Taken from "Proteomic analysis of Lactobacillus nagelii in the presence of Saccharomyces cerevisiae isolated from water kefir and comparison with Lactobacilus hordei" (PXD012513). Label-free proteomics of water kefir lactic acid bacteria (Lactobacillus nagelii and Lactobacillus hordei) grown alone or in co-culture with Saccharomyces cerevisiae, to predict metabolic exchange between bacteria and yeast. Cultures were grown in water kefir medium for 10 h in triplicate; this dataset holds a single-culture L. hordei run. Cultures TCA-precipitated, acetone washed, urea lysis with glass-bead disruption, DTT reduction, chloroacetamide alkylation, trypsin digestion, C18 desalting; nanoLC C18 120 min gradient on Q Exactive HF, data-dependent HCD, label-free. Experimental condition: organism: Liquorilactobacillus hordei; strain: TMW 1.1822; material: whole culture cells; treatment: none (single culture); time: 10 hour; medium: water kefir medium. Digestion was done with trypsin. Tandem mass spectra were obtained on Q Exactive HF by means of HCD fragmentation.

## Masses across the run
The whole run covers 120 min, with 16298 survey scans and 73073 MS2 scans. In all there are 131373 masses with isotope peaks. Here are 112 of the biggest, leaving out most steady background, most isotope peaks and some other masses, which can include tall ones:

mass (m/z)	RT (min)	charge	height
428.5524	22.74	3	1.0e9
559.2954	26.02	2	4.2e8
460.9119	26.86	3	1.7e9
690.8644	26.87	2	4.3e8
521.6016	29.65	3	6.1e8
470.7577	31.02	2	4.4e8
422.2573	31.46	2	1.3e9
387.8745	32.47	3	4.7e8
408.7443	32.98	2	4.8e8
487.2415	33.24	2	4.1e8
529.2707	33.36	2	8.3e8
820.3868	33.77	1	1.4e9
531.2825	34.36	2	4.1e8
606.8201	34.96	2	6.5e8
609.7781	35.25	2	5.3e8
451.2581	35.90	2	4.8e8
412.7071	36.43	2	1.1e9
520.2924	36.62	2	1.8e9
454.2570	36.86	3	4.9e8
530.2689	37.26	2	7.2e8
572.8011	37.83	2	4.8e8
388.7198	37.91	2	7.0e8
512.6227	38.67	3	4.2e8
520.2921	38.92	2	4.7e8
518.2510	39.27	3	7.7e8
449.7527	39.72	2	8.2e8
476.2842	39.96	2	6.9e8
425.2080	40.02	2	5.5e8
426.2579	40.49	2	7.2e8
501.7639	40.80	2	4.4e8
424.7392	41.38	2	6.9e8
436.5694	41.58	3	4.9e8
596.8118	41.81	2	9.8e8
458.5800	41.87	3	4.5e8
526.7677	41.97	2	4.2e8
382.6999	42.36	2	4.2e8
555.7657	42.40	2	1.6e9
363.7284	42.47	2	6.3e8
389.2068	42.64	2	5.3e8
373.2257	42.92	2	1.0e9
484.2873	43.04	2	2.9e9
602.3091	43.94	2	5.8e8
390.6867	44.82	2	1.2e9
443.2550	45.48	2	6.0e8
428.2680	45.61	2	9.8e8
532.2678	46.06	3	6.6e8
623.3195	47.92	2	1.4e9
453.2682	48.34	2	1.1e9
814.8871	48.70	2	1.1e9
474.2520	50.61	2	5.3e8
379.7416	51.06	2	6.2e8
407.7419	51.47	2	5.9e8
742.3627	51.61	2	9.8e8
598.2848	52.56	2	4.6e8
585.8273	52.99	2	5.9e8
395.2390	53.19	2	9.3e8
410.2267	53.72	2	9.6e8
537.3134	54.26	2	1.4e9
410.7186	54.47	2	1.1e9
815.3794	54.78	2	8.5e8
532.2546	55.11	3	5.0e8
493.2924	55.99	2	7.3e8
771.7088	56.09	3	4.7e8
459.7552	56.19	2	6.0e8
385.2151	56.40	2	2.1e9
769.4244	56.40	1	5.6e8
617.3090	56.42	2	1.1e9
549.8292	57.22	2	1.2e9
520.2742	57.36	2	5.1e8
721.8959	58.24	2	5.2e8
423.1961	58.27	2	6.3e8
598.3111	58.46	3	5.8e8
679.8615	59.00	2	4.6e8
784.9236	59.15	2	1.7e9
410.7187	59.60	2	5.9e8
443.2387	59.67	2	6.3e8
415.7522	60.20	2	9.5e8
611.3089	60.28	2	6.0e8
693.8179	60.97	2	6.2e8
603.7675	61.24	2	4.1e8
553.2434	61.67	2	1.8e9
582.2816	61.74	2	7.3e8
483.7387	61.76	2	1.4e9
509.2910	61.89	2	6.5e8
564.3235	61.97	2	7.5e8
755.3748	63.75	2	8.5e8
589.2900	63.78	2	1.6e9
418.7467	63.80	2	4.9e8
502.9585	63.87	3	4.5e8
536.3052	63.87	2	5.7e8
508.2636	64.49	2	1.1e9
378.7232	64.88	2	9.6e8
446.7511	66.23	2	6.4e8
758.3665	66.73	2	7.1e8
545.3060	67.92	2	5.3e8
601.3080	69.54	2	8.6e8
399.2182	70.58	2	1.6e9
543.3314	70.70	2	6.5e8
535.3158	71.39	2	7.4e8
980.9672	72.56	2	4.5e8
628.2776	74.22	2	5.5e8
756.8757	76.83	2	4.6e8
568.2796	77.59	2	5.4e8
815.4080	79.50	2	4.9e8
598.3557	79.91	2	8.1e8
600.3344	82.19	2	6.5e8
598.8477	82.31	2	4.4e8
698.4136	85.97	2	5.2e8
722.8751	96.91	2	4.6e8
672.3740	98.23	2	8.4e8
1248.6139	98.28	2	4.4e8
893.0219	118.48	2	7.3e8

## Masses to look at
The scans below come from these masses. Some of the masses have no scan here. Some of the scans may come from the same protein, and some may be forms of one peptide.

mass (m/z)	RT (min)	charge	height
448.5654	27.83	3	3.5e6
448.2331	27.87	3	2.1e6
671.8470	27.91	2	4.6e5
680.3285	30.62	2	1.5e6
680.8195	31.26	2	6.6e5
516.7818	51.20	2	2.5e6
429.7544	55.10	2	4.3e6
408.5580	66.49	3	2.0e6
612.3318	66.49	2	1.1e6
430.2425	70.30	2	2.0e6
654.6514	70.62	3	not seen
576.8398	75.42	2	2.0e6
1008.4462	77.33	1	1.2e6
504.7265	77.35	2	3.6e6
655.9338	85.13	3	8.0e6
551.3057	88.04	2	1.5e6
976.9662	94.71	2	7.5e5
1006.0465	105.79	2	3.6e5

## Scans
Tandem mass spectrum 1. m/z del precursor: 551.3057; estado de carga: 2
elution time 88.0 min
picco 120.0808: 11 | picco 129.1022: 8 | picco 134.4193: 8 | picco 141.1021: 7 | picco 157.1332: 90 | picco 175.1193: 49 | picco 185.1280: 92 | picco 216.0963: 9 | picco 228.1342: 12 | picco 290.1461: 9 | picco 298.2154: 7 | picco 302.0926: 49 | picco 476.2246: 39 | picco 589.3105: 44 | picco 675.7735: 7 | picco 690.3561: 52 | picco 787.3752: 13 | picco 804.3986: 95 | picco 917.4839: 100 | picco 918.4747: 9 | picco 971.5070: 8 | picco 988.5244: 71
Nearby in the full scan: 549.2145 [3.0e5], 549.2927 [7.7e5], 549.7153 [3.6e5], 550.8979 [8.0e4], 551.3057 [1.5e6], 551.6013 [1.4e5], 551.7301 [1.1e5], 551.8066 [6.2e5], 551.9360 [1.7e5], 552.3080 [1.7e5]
Peptide candidates:
1) IALNTLWDR [99%]
From: 6-phospho-beta-glucosidase (BSQ49_00615, A0A3Q8C8B9, Liquorilactobacillus hordei)
Identified fragments:
175.1193: y1
290.1461: y2
476.2246: y3
589.3105: y4
690.3561: y5
804.3986: y6
917.4839: y7
988.5244: y8
185.1280: b2
298.2154: b3
787.3752: y6-NH3
157.1332: a2
216.0963: internal-NT
228.1342: internal-LN

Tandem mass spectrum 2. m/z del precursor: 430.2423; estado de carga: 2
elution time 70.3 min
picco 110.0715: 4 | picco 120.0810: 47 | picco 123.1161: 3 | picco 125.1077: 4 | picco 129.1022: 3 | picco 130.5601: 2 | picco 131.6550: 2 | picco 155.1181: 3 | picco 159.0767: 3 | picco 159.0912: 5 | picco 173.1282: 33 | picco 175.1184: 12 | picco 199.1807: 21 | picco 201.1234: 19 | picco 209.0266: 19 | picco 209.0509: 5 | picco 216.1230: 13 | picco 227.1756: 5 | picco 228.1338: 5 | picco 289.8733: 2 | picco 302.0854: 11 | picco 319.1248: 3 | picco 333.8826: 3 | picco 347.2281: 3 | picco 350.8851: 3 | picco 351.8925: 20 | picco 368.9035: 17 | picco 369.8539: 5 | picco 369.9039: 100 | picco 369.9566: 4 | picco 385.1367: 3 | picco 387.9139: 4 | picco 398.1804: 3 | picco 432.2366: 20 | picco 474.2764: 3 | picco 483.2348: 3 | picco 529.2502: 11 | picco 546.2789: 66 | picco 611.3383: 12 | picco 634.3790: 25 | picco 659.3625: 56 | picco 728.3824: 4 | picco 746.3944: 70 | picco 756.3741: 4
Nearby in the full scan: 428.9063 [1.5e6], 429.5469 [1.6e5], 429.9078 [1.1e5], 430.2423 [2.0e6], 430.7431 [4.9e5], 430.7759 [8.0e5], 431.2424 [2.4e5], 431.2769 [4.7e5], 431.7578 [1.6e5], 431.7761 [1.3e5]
Peptide candidates:
1) LSINWAR [99%]
From: 6-phospho-beta-glucosidase (BSQ49_00615, A0A3Q8C8B9, Liquorilactobacillus hordei)
Identified fragments:
175.1184: y1
432.2366: y3
546.2789: y4
659.3625: y5
746.3944: y6
201.1234: b2
529.2502: y4-NH3
728.3824: y6-H2O
173.1282: a2
228.1338: internal-IN
159.0912: imm. W

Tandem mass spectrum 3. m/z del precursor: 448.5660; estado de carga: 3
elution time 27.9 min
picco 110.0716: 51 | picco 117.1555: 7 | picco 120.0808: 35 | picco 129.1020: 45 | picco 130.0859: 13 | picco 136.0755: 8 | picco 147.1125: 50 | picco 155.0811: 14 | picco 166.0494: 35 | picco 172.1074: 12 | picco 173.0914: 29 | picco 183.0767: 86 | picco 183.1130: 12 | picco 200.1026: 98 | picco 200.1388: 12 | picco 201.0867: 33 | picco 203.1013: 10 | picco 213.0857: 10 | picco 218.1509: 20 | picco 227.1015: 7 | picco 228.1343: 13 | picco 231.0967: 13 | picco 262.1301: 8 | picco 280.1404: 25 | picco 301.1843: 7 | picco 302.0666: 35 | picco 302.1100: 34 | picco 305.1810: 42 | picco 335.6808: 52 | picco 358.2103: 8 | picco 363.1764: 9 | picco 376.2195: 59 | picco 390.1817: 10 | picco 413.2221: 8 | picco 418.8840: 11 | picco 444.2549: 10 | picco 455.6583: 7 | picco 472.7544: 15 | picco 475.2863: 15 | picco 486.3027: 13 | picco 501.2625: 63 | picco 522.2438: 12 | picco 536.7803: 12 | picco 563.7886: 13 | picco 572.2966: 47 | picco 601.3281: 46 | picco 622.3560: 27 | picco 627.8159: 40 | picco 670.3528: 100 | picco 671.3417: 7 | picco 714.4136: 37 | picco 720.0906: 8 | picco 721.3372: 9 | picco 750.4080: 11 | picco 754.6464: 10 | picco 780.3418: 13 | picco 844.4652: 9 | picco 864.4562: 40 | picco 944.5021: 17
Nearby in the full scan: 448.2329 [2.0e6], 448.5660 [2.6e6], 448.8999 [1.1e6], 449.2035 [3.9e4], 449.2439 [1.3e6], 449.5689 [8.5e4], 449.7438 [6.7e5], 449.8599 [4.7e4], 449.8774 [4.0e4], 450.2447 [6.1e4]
Peptide candidates:
1) AQAAHNQFVASAK selected as M+1 [99%]
From: 6-phospho-beta-glucosidase (BSQ49_00615, A0A3Q8C8B9, Liquorilactobacillus hordei)
Identified fragments:
147.1125: y1
218.1509: y2
305.1810: y3
376.2195: y4
475.2863: y5
622.3560: y6
750.4080: y7
864.4562: y8
501.2625: y9++
536.7803: y10++
572.2966: y11++
200.1026: b2
721.3372: b7
129.1020: y1-H2O
130.0859: y1-NH3
200.1388: y2-H2O
358.2103: y4-H2O
563.7886: y11-NH3++
627.8159: y12-NH3++
183.0767: b2-NH3
172.1074: a2
280.1404: internal-AAH
110.0716: imm. H
120.0808: imm. F

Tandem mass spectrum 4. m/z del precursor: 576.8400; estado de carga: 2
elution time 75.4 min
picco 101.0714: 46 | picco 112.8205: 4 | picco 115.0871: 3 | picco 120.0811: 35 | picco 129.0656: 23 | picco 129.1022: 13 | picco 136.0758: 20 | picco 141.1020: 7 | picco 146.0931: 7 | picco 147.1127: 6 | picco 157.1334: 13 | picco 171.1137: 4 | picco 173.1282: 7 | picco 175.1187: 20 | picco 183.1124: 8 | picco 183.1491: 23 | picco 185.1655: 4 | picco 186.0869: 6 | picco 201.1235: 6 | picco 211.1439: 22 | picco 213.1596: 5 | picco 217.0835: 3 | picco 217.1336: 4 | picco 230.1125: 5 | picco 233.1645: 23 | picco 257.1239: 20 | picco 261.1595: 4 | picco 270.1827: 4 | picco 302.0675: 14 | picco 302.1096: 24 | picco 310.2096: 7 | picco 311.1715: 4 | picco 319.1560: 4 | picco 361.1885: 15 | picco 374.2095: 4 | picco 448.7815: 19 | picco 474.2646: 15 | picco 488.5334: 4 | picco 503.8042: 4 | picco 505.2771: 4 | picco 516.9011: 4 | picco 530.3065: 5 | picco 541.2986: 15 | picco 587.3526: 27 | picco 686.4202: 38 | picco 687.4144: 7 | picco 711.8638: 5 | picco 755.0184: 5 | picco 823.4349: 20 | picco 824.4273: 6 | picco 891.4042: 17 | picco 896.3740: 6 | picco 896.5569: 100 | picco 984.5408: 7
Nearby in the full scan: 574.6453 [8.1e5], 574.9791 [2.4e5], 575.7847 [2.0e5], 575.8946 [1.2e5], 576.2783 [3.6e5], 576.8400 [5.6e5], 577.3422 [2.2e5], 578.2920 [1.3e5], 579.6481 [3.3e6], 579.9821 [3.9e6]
Peptide candidates:
1) AGQPIVLLADR [99%]
From: Carboxyltransferase domain-containing protein (BSQ49_01280, A0A3Q8CWY4, Liquorilactobacillus hordei)
Identified fragments:
175.1187: y1
474.2646: y4
587.3526: y5
686.4202: y6
896.5569: y8
448.7815: y8++
129.0656: b2
257.1239: b3
503.8042: y9-H2O++
101.0714: a2
183.1491: internal-PI-CO
185.1655: internal-IV-CO
186.0869: internal-GQ
211.1439: internal-PI
213.1596: internal-IV
310.2096: internal-PIV

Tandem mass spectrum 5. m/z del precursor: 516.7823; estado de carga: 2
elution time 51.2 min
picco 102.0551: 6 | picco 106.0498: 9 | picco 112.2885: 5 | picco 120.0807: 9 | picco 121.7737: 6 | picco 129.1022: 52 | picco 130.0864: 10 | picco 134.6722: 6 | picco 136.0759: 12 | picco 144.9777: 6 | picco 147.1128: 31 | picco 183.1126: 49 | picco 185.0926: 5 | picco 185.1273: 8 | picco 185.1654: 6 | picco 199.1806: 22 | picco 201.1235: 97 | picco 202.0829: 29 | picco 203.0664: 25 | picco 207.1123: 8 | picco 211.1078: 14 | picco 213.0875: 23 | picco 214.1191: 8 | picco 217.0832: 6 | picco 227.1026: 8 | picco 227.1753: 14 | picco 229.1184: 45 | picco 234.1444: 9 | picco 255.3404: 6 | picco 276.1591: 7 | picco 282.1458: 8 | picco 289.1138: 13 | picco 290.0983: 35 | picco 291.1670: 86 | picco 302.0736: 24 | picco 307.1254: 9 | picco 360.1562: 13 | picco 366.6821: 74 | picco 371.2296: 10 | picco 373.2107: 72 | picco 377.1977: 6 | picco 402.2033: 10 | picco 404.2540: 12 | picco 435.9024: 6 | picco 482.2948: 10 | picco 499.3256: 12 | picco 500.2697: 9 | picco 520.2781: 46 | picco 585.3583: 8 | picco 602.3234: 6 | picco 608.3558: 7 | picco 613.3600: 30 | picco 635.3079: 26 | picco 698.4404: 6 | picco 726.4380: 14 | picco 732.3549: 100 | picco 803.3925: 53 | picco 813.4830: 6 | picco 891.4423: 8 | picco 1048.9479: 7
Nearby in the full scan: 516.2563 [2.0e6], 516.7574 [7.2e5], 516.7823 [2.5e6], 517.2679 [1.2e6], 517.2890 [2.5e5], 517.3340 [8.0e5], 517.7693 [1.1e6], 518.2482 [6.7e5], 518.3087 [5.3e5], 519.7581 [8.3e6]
Peptide candidates:
1) KIEEIISNS [99%]
From: Carboxyltransferase domain-containing protein (BSQ49_01280, A0A3Q8CWY4, Liquorilactobacillus hordei)
Identified fragments:
106.0498: y1
307.1254: y3
371.2296: b3
500.2697: b4
613.3600: b5
726.4380: b6
813.4830: b7
202.0829: y2-H2O
203.0664: y2-NH3
289.1138: y3-H2O
290.0983: y3-NH3
402.2033: y4-H2O
585.3583: a5
102.0551: imm. E
Further peaks fit a co-eluting peptide: EVAPDFPEK (2+, m/z 516.26): y1 147.1128, b2 229.1184, y3 373.2107, y4 520.2781, y5 635.3079, y6 732.3549, y7 803.3925

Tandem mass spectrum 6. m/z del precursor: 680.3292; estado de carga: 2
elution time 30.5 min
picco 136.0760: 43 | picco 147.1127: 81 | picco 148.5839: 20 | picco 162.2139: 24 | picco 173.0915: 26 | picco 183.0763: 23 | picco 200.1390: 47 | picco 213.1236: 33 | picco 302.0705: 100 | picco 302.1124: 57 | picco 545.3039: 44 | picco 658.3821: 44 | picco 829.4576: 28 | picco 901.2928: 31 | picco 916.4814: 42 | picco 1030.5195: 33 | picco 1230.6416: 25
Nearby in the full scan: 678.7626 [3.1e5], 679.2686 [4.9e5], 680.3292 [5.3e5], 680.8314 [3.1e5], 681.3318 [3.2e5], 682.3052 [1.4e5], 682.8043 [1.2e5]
Peptide candidates:
1) EAENSGNLGANGVK [90%]
From: 6-phospho-beta-glucosidase (BSQ49_00615, A0A3Q8C8B9, Liquorilactobacillus hordei)
Identified fragments:
147.1127: y1
545.3039: y6
658.3821: y7
829.4576: y9
916.4814: y10
1030.5195: y11
183.0763: b2-H2O
173.0915: a2

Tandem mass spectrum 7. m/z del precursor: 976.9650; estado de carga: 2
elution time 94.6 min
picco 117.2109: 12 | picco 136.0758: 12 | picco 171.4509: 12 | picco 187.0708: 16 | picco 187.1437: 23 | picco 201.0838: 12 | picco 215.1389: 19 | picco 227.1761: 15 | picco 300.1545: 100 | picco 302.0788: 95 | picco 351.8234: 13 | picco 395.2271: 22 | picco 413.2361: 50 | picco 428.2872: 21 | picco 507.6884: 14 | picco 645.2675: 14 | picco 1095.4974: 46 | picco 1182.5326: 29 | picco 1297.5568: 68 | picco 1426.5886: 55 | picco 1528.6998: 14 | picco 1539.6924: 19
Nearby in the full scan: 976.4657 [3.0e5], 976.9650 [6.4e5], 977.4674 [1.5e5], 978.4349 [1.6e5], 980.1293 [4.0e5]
Peptide candidates:
1) EGIILEDSPEDYEMLAK selected as M+1 [90%]
From: 6-phospho-beta-glucosidase (BSQ49_00615, A0A3Q8C8B9, Liquorilactobacillus hordei)
Identified fragments:
1095.4974: y9
1182.5326: y10
1297.5568: y11
1426.5886: y12
1539.6924: y13
187.0708: b2
300.1545: b3
413.2361: b4
395.2271: b4-H2O
227.1761: internal-II
136.0758: imm. Y

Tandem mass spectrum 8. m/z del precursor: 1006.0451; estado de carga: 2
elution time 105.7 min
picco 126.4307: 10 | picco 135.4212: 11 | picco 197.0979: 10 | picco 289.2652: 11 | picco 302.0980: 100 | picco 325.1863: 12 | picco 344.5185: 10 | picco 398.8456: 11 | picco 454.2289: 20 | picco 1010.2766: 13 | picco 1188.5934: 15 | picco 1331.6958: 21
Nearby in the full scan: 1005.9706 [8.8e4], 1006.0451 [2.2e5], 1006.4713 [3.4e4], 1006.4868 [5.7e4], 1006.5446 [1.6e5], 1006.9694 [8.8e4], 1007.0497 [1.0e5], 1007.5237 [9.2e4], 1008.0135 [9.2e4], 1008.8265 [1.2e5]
Peptide candidates:
1) PNIEIINSGLATTVQDLGR [60%]
From: Carboxyltransferase domain-containing protein (BSQ49_01280, A0A3Q8CWY4, Liquorilactobacillus hordei), if the peptide is right
Identified fragments:
1331.6958: y13
325.1863: b3
454.2289: b4

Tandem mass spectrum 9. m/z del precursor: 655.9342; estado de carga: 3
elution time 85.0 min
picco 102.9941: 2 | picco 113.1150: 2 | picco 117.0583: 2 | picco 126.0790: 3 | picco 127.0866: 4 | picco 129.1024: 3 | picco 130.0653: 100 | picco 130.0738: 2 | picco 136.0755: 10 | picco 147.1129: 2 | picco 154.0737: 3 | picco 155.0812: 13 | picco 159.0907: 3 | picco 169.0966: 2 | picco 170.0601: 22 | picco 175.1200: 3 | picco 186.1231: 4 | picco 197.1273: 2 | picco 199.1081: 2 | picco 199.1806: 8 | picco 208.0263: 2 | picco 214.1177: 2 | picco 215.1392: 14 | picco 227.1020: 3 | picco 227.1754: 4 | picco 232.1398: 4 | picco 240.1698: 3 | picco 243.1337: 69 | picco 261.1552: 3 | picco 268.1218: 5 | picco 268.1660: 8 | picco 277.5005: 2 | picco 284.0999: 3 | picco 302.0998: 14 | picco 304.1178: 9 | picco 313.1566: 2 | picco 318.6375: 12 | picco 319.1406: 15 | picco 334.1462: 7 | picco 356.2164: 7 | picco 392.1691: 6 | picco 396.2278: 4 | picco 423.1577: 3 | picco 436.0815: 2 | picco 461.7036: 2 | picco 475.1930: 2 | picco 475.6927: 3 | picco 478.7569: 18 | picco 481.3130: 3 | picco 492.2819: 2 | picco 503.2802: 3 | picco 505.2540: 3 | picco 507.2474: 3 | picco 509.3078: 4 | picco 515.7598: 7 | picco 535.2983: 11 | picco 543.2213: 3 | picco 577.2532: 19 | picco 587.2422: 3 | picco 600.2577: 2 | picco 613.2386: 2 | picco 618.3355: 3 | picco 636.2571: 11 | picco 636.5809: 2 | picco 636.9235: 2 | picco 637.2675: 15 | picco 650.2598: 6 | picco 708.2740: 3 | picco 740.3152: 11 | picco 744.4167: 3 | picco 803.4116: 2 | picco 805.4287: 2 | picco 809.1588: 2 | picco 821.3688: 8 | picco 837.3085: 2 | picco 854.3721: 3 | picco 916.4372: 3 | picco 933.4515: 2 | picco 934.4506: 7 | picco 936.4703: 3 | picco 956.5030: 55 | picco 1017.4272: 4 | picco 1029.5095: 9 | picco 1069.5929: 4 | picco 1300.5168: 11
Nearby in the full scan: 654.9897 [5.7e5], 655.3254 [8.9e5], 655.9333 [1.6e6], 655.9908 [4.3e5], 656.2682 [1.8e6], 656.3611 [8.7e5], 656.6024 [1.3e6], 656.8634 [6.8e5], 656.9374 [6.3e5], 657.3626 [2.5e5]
Peptide candidates: unidentified

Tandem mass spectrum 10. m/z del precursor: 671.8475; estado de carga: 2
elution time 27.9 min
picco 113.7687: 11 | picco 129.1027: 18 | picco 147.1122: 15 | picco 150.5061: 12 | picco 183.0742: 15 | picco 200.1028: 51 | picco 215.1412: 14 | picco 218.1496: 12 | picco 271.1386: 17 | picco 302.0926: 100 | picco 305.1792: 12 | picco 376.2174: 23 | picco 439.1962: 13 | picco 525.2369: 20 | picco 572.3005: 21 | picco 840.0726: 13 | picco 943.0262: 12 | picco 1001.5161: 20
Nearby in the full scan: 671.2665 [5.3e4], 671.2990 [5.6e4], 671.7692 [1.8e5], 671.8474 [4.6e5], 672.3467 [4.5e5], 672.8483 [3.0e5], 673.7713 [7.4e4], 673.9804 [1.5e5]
Peptide candidates:
1) AQAAHNQFVASAK [99%]
From: 6-phospho-beta-glucosidase (BSQ49_00615, A0A3Q8C8B9, Liquorilactobacillus hordei)
Identified fragments:
147.1122: y1
218.1496: y2
305.1792: y3
376.2174: y4
1001.5161: y9
572.3005: y11++
200.1028: b2
271.1386: b3
129.1027: y1-H2O
183.0742: b2-NH3

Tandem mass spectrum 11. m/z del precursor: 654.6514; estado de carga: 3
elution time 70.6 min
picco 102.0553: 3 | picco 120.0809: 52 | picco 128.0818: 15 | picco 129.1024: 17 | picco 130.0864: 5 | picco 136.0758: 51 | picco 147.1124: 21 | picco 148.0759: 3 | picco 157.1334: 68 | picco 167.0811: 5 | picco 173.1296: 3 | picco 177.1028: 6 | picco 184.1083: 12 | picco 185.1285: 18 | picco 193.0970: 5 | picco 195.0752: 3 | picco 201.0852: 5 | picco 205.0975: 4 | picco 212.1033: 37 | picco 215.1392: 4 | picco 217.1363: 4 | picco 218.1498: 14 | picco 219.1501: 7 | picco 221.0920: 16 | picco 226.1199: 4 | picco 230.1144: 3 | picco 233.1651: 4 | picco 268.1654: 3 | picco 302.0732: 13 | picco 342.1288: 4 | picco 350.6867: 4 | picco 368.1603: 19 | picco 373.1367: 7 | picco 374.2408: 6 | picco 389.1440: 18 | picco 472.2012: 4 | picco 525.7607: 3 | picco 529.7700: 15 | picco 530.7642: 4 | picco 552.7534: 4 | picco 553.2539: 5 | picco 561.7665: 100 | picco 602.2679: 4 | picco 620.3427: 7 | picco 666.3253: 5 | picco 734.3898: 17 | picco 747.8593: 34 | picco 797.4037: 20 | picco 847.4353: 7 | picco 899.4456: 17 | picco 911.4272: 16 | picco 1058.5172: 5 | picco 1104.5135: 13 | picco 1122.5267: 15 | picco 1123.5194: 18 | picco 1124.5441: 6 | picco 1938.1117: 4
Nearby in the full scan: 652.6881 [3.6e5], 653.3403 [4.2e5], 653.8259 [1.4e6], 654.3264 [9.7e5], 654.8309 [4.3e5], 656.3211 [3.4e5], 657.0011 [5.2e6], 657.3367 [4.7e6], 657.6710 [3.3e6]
Peptide candidates:
1) YGFVYIDRDDQGNGTLK selected as M+1 [90%]
From: 6-phospho-beta-glucosidase (BSQ49_00615, A0A3Q8C8B9, Liquorilactobacillus hordei)
Identified fragments:
147.1124: y1
666.3253: y12++
747.8593: y13++
797.4037: y14++
899.4456: y16++
221.0920: b2
368.1603: b3
129.1024: y1-H2O
130.0864: y1-NH3
350.6867: y7-NH3++
193.0970: a2
120.0809: imm. F
136.0758: imm. Y

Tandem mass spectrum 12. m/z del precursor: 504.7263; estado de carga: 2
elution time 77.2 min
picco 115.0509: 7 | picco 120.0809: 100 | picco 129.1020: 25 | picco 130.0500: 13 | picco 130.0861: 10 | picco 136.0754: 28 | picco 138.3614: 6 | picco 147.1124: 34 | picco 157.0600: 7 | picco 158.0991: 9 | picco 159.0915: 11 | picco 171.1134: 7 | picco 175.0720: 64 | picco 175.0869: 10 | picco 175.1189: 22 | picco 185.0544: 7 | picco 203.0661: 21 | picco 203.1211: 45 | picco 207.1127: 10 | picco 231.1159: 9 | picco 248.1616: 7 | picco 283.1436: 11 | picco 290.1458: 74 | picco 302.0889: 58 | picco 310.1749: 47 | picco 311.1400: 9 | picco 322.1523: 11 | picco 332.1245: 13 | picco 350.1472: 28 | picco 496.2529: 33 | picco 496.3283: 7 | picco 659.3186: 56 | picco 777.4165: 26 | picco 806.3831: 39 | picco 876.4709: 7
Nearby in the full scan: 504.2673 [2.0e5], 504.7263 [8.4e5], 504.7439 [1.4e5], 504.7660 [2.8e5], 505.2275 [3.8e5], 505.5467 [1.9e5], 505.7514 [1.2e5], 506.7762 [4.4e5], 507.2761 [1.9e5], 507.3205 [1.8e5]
Peptide candidates:
1) DSFYWYK [99%]
From: 6-phospho-beta-glucosidase (BSQ49_00615, A0A3Q8C8B9, Liquorilactobacillus hordei)
Identified fragments:
147.1124: y1
310.1749: y2
496.2529: y3
659.3186: y4
806.3831: y5
203.0661: b2
129.1020: y1-H2O
130.0861: y1-NH3
185.0544: b2-H2O
332.1245: b3-H2O
175.0720: a2
283.1436: internal-FY-CO
311.1400: internal-FY
322.1523: internal-YW-CO
350.1472: internal-YW
120.0809: imm. F
136.0754: imm. Y
159.0915: imm. W

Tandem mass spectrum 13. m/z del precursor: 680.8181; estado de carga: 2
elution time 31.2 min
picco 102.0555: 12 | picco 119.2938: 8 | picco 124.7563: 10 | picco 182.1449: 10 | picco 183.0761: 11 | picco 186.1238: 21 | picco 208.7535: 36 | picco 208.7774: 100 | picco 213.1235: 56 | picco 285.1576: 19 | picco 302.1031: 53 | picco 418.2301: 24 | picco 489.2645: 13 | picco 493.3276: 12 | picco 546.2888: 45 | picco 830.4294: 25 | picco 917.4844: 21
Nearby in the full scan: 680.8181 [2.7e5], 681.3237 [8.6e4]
Peptide candidates:
1) EAENSGNLGAN(deam)GVK [80%]
From: 6-phospho-beta-glucosidase (BSQ49_00615, A0A3Q8C8B9, Liquorilactobacillus hordei), if the peptide is right
Identified fragments:
418.2301: y4
489.2645: y5
546.2888: y6
830.4294: y9
917.4844: y10
183.0761: b2-H2O
102.0555: a1
285.1576: internal-GNL

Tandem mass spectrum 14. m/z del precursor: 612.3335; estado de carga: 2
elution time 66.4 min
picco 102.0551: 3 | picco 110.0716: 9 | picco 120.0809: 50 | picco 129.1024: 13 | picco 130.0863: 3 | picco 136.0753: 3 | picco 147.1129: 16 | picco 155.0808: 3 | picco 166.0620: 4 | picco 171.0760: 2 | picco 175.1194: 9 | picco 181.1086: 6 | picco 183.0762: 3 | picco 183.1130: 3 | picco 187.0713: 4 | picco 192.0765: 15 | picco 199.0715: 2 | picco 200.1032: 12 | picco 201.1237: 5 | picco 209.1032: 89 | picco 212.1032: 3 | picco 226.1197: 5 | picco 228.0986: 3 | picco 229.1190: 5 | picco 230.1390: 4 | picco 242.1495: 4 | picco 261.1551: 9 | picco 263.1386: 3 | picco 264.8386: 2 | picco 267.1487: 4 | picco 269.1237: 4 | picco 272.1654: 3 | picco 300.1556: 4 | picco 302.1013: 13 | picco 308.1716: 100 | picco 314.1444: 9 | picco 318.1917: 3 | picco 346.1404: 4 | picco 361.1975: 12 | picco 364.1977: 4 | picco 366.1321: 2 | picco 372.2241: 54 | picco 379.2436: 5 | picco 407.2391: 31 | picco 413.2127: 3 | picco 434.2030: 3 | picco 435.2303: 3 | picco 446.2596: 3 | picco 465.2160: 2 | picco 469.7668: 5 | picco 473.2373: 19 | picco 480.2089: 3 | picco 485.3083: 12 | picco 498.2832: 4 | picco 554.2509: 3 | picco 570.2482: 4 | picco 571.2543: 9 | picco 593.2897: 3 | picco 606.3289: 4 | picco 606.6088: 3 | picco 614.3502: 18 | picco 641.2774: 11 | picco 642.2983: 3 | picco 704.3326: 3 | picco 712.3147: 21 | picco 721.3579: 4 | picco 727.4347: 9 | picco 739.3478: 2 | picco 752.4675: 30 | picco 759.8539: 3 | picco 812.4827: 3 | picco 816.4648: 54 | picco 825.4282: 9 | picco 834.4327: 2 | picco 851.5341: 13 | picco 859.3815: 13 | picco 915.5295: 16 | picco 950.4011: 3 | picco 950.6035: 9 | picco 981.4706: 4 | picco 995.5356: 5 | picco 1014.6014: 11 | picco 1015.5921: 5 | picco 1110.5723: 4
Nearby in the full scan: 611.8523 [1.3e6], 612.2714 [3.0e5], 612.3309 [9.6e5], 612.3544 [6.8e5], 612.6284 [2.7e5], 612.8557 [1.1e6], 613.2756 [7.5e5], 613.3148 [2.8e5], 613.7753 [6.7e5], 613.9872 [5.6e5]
Peptide candidates:
1) LDGPNLEIPQK [99%]
From: Carboxyltransferase domain-containing protein (BSQ49_01280, A0A3Q8CWY4, Liquorilactobacillus hordei)
Identified fragments:
147.1129: y1
372.2241: y3
485.3083: y4
614.3502: y5
727.4347: y6
469.7668: y8++
995.5356: y9
498.2832: y9++
1110.5723: y10
229.1190: b2
739.3478: b7
129.1024: y1-H2O
130.0863: y1-NH3
480.2089: b5-NH3
593.2897: b6-NH3
721.3579: b7-H2O
834.4327: b8-H2O
201.1237: a2
102.0551: imm. E
Further peaks fit a co-eluting peptide: AHVVPIAQM(ox)IK (2+, m/z 611.85): b2 209.1032, b3 308.1716, b4 407.2391, y5 606.3289, y7 816.4648, y8 915.5295, y9 1014.6014

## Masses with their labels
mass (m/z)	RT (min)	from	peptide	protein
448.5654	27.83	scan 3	AQAAHNQFVASAK selected as M+1	6-phospho-beta-glucosidase (A0A3Q8C8B9)
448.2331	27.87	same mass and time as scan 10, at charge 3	AQAAHNQFVASAK	6-phospho-beta-glucosidase (A0A3Q8C8B9)
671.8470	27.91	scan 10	AQAAHNQFVASAK	6-phospho-beta-glucosidase (A0A3Q8C8B9)
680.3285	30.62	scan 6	EAENSGNLGANGVK	6-phospho-beta-glucosidase (A0A3Q8C8B9)
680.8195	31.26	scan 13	EAENSGNLGAN(deam)GVK (uncertain)	6-phospho-beta-glucosidase (A0A3Q8C8B9), if the peptide is right
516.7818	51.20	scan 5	KIEEIISNS	Carboxyltransferase domain-containing protein (A0A3Q8CWY4)
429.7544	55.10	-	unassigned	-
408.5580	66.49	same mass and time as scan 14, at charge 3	LDGPNLEIPQK	Carboxyltransferase domain-containing protein (A0A3Q8CWY4)
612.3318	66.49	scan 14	LDGPNLEIPQK	Carboxyltransferase domain-containing protein (A0A3Q8CWY4)
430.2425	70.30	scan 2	LSINWAR	6-phospho-beta-glucosidase (A0A3Q8C8B9)
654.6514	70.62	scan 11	YGFVYIDRDDQGNGTLK selected as M+1	6-phospho-beta-glucosidase (A0A3Q8C8B9)
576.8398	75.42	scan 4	AGQPIVLLADR	Carboxyltransferase domain-containing protein (A0A3Q8CWY4)
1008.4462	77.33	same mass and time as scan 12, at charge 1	DSFYWYK	6-phospho-beta-glucosidase (A0A3Q8C8B9)
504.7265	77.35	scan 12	DSFYWYK	6-phospho-beta-glucosidase (A0A3Q8C8B9)
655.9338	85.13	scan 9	unassigned	-
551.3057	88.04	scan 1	IALNTLWDR	6-phospho-beta-glucosidase (A0A3Q8C8B9)
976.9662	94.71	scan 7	EGIILEDSPEDYEMLAK selected as M+1	6-phospho-beta-glucosidase (A0A3Q8C8B9)
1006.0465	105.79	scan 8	PNIEIINSGLATTVQDLGR (uncertain)	Carboxyltransferase domain-containing protein (A0A3Q8CWY4), if the peptide is right

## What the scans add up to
- Scans 1, 2, 3, 6, 7, 10, 11 and 12: 7 peptides of 6-phospho-beta-glucosidase (BSQ49_00615, A0A3Q8C8B9, Liquorilactobacillus hordei). These scans cover residues 112-118, 225-237, 303-319, 341-354, 374-382, 455-471 and 476-482 of its 492 residues. Scan 13 may belong here too.
- Scans 4, 5 and 14: 3 peptides of Carboxyltransferase domain-containing protein (BSQ49_01280, A0A3Q8CWY4, Liquorilactobacillus hordei). These scans cover residues 216-226, 243-253 and 328-336 of its 336 residues. Scan 8 may belong here too.